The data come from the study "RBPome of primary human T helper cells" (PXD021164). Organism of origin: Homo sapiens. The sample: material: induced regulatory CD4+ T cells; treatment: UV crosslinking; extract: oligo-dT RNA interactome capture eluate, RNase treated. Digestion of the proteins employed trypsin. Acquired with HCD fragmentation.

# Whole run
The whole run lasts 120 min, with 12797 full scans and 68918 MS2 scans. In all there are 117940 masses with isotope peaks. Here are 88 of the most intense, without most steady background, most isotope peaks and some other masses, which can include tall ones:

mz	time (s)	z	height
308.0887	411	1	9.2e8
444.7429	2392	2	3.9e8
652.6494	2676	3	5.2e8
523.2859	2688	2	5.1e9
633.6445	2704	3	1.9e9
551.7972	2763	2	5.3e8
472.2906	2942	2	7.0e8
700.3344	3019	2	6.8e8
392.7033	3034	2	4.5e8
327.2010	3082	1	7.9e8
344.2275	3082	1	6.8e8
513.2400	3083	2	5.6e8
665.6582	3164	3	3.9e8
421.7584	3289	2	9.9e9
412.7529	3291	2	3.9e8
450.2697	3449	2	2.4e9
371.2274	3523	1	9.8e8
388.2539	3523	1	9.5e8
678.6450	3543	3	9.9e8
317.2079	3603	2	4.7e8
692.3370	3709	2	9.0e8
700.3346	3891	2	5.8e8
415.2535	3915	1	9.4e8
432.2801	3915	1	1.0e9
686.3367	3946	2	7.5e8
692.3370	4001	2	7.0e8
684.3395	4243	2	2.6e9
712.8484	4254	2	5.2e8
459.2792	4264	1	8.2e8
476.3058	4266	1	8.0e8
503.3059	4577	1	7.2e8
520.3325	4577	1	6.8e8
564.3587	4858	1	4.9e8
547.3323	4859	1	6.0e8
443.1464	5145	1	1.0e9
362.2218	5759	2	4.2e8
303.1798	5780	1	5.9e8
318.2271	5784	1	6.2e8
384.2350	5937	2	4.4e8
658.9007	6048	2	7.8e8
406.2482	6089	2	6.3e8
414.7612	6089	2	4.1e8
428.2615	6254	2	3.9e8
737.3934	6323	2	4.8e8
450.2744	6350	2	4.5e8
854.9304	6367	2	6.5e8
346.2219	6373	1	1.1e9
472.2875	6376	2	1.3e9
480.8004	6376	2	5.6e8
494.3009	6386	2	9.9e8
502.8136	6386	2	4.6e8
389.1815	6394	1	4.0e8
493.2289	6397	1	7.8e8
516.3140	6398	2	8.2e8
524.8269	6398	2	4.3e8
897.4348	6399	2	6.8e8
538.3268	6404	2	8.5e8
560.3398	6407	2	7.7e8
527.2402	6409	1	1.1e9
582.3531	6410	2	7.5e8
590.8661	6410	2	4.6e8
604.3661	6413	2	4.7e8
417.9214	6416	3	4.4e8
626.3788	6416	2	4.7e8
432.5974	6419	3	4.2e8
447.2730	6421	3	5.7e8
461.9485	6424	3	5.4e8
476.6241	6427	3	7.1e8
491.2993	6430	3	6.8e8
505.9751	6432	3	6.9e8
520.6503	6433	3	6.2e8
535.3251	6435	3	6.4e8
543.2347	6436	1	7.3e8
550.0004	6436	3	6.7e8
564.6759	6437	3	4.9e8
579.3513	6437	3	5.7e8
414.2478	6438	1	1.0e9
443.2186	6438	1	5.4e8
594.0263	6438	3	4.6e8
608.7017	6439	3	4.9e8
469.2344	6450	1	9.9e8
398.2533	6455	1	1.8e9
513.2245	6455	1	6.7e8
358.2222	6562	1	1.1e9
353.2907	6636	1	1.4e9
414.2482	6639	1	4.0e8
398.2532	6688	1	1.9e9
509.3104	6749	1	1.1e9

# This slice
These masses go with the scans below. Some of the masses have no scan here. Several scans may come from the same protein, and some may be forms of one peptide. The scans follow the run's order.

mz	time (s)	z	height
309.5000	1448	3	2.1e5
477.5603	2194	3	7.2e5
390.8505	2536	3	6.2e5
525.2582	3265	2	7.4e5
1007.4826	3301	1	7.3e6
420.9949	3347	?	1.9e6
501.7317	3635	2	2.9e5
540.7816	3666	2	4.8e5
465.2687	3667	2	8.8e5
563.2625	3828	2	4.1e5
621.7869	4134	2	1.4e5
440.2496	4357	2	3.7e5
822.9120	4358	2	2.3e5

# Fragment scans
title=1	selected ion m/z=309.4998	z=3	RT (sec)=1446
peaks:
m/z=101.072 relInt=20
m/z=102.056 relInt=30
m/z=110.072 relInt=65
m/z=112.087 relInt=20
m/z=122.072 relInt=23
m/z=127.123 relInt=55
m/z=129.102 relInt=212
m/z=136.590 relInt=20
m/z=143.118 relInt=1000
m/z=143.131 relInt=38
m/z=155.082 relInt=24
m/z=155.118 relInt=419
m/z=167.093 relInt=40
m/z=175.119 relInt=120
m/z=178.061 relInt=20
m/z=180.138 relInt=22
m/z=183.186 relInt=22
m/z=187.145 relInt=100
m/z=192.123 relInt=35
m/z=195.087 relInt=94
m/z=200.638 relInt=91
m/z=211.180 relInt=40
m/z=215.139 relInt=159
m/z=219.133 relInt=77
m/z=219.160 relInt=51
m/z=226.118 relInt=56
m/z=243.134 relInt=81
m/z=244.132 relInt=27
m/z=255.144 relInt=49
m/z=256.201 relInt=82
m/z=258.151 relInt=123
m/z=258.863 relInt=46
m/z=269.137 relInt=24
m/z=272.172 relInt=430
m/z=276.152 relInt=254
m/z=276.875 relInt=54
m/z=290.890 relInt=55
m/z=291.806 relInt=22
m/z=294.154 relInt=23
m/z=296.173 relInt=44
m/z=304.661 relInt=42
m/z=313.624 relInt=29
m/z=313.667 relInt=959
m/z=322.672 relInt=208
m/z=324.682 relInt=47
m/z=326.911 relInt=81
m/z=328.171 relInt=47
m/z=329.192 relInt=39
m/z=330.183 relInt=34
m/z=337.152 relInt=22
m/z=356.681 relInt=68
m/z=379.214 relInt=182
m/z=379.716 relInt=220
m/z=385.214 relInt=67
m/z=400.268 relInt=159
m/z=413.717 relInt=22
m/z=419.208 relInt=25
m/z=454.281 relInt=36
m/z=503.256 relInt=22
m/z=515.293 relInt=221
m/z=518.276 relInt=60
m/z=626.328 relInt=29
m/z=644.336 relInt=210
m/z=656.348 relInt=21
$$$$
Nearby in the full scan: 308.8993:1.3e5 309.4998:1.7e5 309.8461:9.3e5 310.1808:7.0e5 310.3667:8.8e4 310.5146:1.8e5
Best hit: TLGHVM[Oxidation]PR
Est. probability: 99%
Source protein: 5'-3' exoribonuclease 2 (XRN2, Q9H0D6)
Peak labels: 110.07 -> immonium H | 112.09 -> immonium R-17 | 136.59 -> y2^2 | 175.12 -> y1 | 187.15 -> a2 | 215.14 -> b2 | 255.14 -> y2-17 | 272.17 -> y2 | 324.68 -> y6-64^2 | 356.68 -> y6^2 | 419.21 -> y3 | 454.28 -> y4-64 | 518.28 -> y4

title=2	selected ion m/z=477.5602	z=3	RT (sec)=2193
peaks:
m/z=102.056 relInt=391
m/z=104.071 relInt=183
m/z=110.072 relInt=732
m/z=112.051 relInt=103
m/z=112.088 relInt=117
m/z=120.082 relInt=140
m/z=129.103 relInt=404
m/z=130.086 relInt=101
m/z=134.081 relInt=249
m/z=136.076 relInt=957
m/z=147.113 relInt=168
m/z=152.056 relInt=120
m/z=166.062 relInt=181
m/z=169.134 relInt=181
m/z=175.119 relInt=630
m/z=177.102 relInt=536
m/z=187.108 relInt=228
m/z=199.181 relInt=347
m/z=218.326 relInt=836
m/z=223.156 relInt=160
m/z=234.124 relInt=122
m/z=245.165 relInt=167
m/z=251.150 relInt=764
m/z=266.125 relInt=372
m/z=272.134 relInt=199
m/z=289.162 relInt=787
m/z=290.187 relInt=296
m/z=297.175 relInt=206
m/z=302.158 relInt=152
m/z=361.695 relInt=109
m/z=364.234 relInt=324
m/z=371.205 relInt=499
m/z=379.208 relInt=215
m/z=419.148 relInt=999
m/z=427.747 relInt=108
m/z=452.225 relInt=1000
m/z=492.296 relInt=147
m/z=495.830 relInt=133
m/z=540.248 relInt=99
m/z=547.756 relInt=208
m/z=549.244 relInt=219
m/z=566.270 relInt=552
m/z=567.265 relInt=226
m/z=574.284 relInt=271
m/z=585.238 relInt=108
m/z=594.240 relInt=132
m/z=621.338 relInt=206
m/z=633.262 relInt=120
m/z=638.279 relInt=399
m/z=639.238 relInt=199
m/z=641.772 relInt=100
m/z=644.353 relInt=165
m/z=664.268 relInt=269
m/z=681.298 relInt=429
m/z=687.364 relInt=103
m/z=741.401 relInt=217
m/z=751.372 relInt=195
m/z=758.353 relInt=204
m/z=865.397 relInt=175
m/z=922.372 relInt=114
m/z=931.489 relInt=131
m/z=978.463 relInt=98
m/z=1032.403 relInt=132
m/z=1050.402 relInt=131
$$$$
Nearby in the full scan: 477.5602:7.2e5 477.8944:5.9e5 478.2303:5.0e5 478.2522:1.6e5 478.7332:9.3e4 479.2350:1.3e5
Best hit: LLHQEEDNYNR
Est. probability: 90%
Lower-ranked matches: LHLQEEDNYNR - 5%
The order of two neighbouring residues is in doubt.
Source protein: TPR and ankyrin repeat-containing protein 1 (TRANK1, O15050)
Peak labels (first sequence): 102.06 -> immonium E | 110.07 -> immonium H | 112.09 -> immonium R-17 | 136.08 -> immonium Y | 175.12 -> y1 | 199.18 -> a2 | 272.13 -> y2-17 | 289.16 -> y2 | 364.23 -> b3 | 379.21 -> int. LHQ | 452.23 -> y3 | 492.30 -> b4 | 549.24 -> y4-17 | 566.27 -> y4 | 594.24 -> y9-17^2 | 621.34 -> b5 | 664.27 -> y5-17 | 681.30 -> y5 | 865.40 -> b7 | 1050.40 -> y8-17

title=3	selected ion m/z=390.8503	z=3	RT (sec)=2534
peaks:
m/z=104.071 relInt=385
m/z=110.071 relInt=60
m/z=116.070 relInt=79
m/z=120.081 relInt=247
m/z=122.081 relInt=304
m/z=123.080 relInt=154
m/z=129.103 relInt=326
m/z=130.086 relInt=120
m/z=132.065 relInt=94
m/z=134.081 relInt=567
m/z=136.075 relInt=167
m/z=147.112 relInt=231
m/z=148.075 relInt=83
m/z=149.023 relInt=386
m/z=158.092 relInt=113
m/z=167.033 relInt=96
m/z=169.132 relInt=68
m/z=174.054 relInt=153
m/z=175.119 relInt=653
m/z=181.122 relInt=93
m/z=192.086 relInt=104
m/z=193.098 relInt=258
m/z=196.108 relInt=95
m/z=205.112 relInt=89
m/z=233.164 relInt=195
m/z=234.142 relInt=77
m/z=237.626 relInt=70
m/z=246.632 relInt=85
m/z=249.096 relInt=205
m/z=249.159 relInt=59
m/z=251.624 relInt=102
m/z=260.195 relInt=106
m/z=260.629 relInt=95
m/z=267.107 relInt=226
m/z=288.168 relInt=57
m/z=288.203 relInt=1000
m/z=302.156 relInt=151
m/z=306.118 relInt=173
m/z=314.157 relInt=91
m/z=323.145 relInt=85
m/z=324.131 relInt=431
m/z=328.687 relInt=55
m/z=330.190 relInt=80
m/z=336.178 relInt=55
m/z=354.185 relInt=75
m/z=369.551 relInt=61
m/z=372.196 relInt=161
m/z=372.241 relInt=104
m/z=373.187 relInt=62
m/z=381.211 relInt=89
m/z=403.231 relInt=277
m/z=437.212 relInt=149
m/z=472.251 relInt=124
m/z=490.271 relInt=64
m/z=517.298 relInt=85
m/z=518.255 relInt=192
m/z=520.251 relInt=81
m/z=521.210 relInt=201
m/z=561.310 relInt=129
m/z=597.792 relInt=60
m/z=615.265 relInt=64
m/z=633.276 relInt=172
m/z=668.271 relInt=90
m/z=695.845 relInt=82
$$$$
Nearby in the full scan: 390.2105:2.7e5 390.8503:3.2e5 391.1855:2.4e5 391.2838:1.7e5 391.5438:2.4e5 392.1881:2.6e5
Best hit: EHGITDDDLR
Est. probability: 99%
Source protein: Terminal uridylyltransferase 4 (TUT4, Q5TAX3)
Peak labels: 110.07 -> immonium H | 158.09 -> y1-17 | 175.12 -> y1 | 249.10 -> b2-18 | 260.63 -> b5-18^2 | 267.11 -> b2 | 288.20 -> y2 | 306.12 -> b3-18 | 324.13 -> b3 | 403.23 -> y3 | 437.21 -> b4 | 518.26 -> y4 | 520.25 -> b5-18 | 615.27 -> y5-18 | 633.28 -> y5

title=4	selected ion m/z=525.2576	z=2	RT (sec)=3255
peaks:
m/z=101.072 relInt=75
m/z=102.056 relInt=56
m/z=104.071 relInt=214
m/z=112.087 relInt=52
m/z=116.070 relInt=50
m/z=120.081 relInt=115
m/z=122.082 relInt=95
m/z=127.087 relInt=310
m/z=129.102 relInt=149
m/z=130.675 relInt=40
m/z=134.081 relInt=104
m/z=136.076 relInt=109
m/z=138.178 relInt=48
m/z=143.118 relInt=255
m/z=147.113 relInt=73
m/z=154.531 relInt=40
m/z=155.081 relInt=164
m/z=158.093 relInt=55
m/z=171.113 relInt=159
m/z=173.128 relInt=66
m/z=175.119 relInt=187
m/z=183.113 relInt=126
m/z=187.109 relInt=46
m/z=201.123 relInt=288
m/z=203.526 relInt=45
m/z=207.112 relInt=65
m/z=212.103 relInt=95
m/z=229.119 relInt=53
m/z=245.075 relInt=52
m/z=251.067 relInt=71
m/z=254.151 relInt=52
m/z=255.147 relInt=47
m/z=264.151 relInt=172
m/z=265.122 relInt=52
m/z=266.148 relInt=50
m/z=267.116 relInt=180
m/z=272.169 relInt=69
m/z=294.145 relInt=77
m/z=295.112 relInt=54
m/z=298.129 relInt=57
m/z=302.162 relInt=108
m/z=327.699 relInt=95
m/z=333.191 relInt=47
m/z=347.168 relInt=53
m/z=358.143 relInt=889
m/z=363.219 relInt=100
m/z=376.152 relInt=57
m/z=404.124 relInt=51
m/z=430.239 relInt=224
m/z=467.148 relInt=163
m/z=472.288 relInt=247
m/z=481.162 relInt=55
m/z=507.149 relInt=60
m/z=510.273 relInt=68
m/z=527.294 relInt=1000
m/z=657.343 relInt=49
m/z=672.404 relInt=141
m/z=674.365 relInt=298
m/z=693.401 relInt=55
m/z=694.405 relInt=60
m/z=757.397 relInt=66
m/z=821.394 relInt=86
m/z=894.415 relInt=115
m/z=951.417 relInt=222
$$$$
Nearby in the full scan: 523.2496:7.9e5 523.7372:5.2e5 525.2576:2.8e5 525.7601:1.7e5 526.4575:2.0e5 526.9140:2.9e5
Best hit: EVM[Oxidation]FPPGTR
Est. probability: 99%
Source protein: RNA-binding protein Musashi homolog 2 (MSI2, Q96DH6)
Peak labels: 102.06 -> a1 | 112.09 -> immonium R-17 | 120.08 -> immonium F | 127.09 -> int. PG-28 | 155.08 -> int. PG | 158.09 -> y1-17 | 175.12 -> y1 | 201.12 -> a2 | 207.11 -> y4-17^2 | 229.12 -> b2 | 255.15 -> y5-18^2 | 264.15 -> y5^2 | 267.12 -> int. M[Oxidation]F-28 | 295.11 -> int. M[Oxidation]F | 333.19 -> y3 | 358.14 -> b3-18 | 376.15 -> b3 | 430.24 -> y4 | 510.27 -> y5-17 | 527.29 -> y5 | 657.34 -> y6-17 | 674.37 -> y6 | 757.40 -> y7-64 | 821.39 -> y7

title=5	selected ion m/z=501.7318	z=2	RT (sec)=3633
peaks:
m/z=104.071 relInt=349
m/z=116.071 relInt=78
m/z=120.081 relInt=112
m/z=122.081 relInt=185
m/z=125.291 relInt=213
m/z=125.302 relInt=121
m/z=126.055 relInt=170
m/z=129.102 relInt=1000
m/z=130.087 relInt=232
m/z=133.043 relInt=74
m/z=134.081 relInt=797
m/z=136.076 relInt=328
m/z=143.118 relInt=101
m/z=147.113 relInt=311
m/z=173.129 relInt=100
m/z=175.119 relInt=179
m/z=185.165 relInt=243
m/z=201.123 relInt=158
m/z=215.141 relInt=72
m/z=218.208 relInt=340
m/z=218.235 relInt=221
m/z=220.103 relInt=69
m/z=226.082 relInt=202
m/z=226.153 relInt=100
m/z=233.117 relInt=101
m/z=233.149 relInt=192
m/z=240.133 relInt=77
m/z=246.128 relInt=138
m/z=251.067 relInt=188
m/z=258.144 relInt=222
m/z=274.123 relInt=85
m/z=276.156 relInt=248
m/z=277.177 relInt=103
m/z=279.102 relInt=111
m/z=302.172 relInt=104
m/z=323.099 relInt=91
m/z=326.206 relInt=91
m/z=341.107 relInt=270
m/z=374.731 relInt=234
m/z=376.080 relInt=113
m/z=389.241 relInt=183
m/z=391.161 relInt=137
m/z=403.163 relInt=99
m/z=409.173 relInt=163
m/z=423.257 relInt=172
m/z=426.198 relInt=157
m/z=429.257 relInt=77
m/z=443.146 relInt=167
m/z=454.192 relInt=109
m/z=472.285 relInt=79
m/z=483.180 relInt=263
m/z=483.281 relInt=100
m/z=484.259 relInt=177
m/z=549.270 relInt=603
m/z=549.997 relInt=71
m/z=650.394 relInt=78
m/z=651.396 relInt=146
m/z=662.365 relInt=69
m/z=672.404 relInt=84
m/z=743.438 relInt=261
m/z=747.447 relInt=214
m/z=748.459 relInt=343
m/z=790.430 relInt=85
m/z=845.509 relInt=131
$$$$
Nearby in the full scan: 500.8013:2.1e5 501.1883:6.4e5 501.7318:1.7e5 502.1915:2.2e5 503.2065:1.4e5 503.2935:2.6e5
Best hit: [Gln->pyro-Glu]-QNDIC[Carbamidomethyl]IEK
Est. probability: 99%
Source protein: Terminal uridylyltransferase 4 (TUT4, Q5TAX3)
Peak labels: 129.10 -> y1-18 | 130.09 -> y1-17 | 133.04 -> immonium C(cam) | 147.11 -> y1 | 226.08 -> b2 | 258.14 -> y2-18 | 276.16 -> y2 | 323.10 -> b3-18 | 341.11 -> b3 | 389.24 -> y3 | 403.16 -> int. C[Carbamidomethyl]IE | 426.20 -> a4 | 454.19 -> b4 | 549.27 -> y4

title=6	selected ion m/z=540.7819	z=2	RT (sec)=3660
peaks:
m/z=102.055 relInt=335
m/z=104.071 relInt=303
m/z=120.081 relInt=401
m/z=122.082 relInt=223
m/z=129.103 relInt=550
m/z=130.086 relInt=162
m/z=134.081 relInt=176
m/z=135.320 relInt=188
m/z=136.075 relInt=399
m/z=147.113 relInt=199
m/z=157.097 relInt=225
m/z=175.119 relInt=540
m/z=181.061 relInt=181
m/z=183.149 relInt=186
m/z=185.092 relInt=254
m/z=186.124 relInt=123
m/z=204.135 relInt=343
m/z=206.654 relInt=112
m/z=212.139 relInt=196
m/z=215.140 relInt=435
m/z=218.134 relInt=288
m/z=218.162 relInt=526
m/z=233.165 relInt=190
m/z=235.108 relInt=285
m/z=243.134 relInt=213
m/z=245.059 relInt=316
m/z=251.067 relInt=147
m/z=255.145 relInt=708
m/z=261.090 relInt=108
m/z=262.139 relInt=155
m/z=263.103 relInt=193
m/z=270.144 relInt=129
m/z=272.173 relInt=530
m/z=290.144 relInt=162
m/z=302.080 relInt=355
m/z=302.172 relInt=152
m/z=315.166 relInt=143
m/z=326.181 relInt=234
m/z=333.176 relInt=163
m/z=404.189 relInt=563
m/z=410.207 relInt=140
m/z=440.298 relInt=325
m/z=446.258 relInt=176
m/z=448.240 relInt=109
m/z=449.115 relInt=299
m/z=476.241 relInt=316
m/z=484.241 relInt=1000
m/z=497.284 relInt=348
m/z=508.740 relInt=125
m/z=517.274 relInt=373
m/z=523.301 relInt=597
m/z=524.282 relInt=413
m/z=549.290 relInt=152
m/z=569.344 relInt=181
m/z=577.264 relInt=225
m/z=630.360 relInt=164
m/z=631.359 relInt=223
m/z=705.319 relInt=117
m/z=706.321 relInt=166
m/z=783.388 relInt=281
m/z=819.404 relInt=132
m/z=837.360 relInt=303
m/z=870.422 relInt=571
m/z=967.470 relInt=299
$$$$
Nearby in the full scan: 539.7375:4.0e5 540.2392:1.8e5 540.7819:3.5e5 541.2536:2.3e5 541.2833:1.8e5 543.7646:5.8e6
Best hit: IPSSFTSVDK
Est. probability: 99%
Source protein: Terminal uridylyltransferase 4 (TUT4, Q5TAX3)
Peak labels: 120.08 -> immonium F | 129.10 -> y1-18 | 130.09 -> y1-17 | 147.11 -> y1 | 183.15 -> a2 | 262.14 -> y2 | 448.24 -> y4 | 484.24 -> y9^2 | 549.29 -> y5 | 783.39 -> y7 | 870.42 -> y8 | 967.47 -> y9

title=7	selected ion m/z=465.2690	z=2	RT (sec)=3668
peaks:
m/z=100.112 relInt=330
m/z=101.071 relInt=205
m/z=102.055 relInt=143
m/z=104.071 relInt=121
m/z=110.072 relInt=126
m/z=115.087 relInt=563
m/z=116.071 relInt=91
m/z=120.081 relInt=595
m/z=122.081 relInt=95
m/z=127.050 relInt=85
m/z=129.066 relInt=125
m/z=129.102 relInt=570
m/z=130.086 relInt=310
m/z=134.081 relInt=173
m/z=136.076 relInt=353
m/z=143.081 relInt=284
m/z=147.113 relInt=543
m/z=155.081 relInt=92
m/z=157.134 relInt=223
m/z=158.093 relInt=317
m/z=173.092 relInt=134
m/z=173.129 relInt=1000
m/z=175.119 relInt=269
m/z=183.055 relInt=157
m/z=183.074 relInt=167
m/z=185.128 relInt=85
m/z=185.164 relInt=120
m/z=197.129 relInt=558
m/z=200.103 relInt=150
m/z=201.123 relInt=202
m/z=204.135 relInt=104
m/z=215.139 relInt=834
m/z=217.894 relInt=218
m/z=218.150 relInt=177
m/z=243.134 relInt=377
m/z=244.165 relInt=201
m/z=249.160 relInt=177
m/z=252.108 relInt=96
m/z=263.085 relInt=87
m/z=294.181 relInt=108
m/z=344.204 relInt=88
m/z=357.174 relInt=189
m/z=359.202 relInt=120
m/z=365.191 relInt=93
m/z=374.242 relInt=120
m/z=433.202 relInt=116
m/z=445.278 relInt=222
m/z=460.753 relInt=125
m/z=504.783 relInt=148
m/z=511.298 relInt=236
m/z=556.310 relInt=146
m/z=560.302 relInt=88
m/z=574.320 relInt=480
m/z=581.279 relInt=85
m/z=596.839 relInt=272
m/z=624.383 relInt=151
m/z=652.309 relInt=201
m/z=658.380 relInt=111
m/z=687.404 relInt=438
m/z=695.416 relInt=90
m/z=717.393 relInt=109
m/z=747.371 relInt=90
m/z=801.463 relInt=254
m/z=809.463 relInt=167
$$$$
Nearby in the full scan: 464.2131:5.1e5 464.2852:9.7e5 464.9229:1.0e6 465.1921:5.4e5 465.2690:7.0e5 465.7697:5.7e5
Best hit: EIIENLAK
Est. probability: 98%
Source protein: Terminal uridylyltransferase 4 (TUT4, Q5TAX3) (or a close relative)
Peak labels: 102.06 -> a1 | 129.10 -> y1-18 | 130.09 -> y1-17 | 147.11 -> y1 | 201.12 -> y2-17 | 215.14 -> a2 | 218.15 -> y2 | 243.13 -> b2 | 344.20 -> y6^2 | 445.28 -> y4 | 556.31 -> y5-18 | 574.32 -> y5 | 687.40 -> y6
Further peaks fit a co-eluting peptide: AALEAQNALHNIK/3 at m/z 464.92, with 143.08 -> b2 | 374.24 -> y3 | 511.30 -> y4 | 624.38 -> y5 | 695.42 -> y6 | 809.46 -> y7

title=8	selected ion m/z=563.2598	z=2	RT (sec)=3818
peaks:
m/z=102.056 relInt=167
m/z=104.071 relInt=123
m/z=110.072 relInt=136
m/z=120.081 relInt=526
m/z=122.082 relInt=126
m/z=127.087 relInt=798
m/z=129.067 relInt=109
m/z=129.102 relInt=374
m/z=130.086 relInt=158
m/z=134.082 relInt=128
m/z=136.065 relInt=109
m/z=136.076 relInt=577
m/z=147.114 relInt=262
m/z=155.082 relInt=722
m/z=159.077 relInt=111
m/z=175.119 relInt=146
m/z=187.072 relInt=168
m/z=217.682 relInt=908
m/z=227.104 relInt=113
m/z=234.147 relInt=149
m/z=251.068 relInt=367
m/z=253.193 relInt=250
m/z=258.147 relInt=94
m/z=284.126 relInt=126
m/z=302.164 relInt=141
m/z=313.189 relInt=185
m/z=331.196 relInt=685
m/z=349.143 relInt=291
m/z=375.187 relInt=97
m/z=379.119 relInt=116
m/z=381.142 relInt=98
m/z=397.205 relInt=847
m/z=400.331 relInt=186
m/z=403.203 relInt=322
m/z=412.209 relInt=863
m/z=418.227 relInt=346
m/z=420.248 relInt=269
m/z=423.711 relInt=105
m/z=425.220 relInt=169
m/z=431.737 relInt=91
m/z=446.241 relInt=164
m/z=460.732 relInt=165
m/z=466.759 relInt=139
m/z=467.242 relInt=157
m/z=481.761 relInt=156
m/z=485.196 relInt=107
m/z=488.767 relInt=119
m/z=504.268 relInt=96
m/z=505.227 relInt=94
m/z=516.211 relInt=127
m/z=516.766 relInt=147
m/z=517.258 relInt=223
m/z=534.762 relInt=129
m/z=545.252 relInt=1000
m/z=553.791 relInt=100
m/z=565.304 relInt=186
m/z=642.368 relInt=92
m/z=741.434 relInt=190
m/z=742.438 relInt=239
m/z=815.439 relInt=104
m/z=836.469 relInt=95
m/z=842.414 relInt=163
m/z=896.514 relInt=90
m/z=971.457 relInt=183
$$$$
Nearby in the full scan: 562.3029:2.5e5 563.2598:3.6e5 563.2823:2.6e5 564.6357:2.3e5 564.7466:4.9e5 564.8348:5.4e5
Best hit: GPENYFSPSK
Est. probability: 90%
Source protein: TPR and ankyrin repeat-containing protein 1 (TRANK1, O15050)
Peak labels: 102.06 -> immonium E | 120.08 -> immonium F | 127.09 -> a2 | 129.10 -> y1-18 | 130.09 -> y1-17 | 136.08 -> immonium Y | 147.11 -> y1 | 155.08 -> b2 | 234.15 -> y2 | 284.13 -> b3 | 313.19 -> y3-18 | 331.20 -> y3 | 381.14 -> b4-17 | 418.23 -> y4 | 534.76 -> y9^2 | 565.30 -> y5 | 842.41 -> y7 | 971.46 -> y8

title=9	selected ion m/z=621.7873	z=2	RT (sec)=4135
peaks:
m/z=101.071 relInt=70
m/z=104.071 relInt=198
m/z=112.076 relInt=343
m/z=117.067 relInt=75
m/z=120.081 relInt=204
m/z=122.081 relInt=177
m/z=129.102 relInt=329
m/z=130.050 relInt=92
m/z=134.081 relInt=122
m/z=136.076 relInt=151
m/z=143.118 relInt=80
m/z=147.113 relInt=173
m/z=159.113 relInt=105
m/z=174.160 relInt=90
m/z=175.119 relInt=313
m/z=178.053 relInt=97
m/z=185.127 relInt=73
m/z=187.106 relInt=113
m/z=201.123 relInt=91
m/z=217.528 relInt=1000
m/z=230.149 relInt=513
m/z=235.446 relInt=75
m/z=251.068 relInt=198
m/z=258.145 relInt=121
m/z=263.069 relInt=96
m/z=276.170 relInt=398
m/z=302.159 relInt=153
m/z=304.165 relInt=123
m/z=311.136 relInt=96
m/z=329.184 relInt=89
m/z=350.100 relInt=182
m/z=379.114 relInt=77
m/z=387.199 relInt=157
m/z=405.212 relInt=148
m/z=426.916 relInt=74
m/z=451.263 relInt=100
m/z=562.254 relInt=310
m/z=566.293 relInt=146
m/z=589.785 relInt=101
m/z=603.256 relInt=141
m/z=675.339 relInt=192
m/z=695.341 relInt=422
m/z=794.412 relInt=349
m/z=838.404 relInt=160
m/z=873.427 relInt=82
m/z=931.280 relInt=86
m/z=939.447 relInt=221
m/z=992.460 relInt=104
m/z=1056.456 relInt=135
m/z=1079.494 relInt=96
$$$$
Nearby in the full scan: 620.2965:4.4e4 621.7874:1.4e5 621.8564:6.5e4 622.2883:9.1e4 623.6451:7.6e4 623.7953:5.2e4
Best hit: VSDM[Oxidation]VEDLYR
Est. probability: 99%
Source protein: TPR and ankyrin repeat-containing protein 1 (TRANK1, O15050)
Peak labels: 136.08 -> immonium Y | 159.11 -> a2 | 175.12 -> y1 | 187.11 -> b2 | 350.10 -> int. SDM[Oxidation] | 451.26 -> y3 | 566.29 -> y4 | 589.79 -> p-64^2 | 695.34 -> y5 | 794.41 -> y6 | 992.46 -> y8-64 | 1056.46 -> y8 | 1079.49 -> y9-64

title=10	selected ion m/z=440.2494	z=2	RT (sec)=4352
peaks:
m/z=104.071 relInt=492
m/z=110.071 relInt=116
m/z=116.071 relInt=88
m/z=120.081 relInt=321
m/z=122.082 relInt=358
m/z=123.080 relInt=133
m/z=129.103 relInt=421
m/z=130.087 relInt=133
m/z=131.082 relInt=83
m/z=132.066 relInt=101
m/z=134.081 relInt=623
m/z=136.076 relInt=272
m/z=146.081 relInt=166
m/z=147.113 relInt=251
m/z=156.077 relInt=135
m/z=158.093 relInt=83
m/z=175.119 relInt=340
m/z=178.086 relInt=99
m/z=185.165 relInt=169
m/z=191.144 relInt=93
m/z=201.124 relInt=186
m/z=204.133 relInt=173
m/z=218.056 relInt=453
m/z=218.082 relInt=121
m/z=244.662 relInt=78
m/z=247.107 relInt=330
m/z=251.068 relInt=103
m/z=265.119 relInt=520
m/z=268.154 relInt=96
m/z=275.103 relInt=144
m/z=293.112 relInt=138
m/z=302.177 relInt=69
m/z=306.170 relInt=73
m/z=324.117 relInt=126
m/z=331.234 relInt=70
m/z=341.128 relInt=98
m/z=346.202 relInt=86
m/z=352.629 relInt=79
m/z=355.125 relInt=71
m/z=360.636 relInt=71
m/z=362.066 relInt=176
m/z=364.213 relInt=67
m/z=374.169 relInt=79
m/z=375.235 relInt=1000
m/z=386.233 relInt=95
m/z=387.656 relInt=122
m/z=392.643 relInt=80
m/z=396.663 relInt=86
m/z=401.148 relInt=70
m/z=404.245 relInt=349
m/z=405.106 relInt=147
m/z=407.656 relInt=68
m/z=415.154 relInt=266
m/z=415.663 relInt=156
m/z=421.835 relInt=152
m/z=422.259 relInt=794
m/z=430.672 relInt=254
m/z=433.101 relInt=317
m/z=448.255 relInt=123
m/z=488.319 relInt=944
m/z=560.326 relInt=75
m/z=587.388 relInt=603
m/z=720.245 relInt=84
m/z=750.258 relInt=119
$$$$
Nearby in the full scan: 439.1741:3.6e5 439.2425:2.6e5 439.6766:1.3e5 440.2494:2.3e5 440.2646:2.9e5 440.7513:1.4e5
Best hit: EYVISIR
Est. probability: 90%
Source protein: Terminal uridylyltransferase 4 (TUT4, Q5TAX3)
Peak labels: 136.08 -> immonium Y | 158.09 -> y1-17 | 175.12 -> y1 | 244.66 -> y4^2 | 265.12 -> a2 | 275.10 -> b2-18 | 293.11 -> b2 | 374.17 -> b3-18 | 375.24 -> y3 | 488.32 -> y4 | 587.39 -> y5

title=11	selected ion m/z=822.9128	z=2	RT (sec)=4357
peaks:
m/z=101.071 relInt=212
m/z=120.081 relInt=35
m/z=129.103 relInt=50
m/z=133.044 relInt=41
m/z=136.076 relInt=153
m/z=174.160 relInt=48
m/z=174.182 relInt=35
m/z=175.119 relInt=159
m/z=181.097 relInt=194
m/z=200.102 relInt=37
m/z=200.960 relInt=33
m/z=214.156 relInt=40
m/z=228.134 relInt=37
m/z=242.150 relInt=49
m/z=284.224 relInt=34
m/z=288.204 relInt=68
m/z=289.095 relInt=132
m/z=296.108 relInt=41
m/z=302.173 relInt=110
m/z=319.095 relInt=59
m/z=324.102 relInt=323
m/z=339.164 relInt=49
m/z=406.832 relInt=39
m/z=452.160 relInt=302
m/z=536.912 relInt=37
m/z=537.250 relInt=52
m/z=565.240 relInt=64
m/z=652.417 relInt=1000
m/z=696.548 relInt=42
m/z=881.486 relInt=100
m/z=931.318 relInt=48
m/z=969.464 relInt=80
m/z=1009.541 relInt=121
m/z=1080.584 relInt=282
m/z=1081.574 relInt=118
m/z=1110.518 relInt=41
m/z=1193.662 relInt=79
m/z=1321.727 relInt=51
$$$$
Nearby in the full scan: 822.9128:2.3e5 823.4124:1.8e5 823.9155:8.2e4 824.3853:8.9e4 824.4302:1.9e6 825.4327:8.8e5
Best hit: YC[Carbamidomethyl]QIAQNDPGPILR
Est. probability: 99%
Source protein: TPR and ankyrin repeat-containing protein 1 (TRANK1, O15050)
Peak labels: 101.07 -> immonium Q | 133.04 -> immonium C(cam) | 136.08 -> immonium Y | 175.12 -> y1 | 200.10 -> int. AQ | 214.16 -> int. QI-28 | 242.15 -> int. QI | 288.20 -> y2 | 289.10 -> int. C[Carbamidomethyl]Q | 296.11 -> a2 | 324.10 -> b2 | 452.16 -> b3 | 537.25 -> a4 | 565.24 -> b4 | 652.42 -> y6 | 881.49 -> y8 | 1009.54 -> y9 | 1080.58 -> y10 | 1193.66 -> y11 | 1321.73 -> y12

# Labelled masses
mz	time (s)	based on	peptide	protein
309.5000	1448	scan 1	TLGHVM[Oxidation]PR	XRN2
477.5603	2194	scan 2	LLHQEEDNYNR	TRANK1
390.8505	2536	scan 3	EHGITDDDLR	TUT4
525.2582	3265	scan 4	EVM[Oxidation]FPPGTR	MSI2
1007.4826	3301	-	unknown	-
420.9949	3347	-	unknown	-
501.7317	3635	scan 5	[Gln->pyro-Glu]-QNDIC[Carbamidomethyl]IEK	TUT4
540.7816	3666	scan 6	IPSSFTSVDK	TUT4
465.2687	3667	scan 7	EIIENLAK	TUT4 (or a close relative)
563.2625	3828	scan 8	GPENYFSPSK	TRANK1
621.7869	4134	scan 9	VSDM[Oxidation]VEDLYR	TRANK1
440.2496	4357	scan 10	EYVISIR	TUT4
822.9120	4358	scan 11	YC[Carbamidomethyl]QIAQNDPGPILR	TRANK1

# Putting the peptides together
- Scans 2, 8, 9 and 11: 4 peptides of TPR and ankyrin repeat-containing protein 1 (TRANK1, O15050). These scans cover residues 2082-2095, 2306-2316, 2735-2744 and 2844-2853 of its 2925 residues.
- Scans 3, 5, 6, 7 and 10: 5 peptides of Terminal uridylyltransferase 4 (TUT4, Q5TAX3). These scans cover residues 60-67, 184-193, 365-374, 1029-1036 and 1204-1210 of its 1644 residues. 1 of the peptides could also come from a close relative.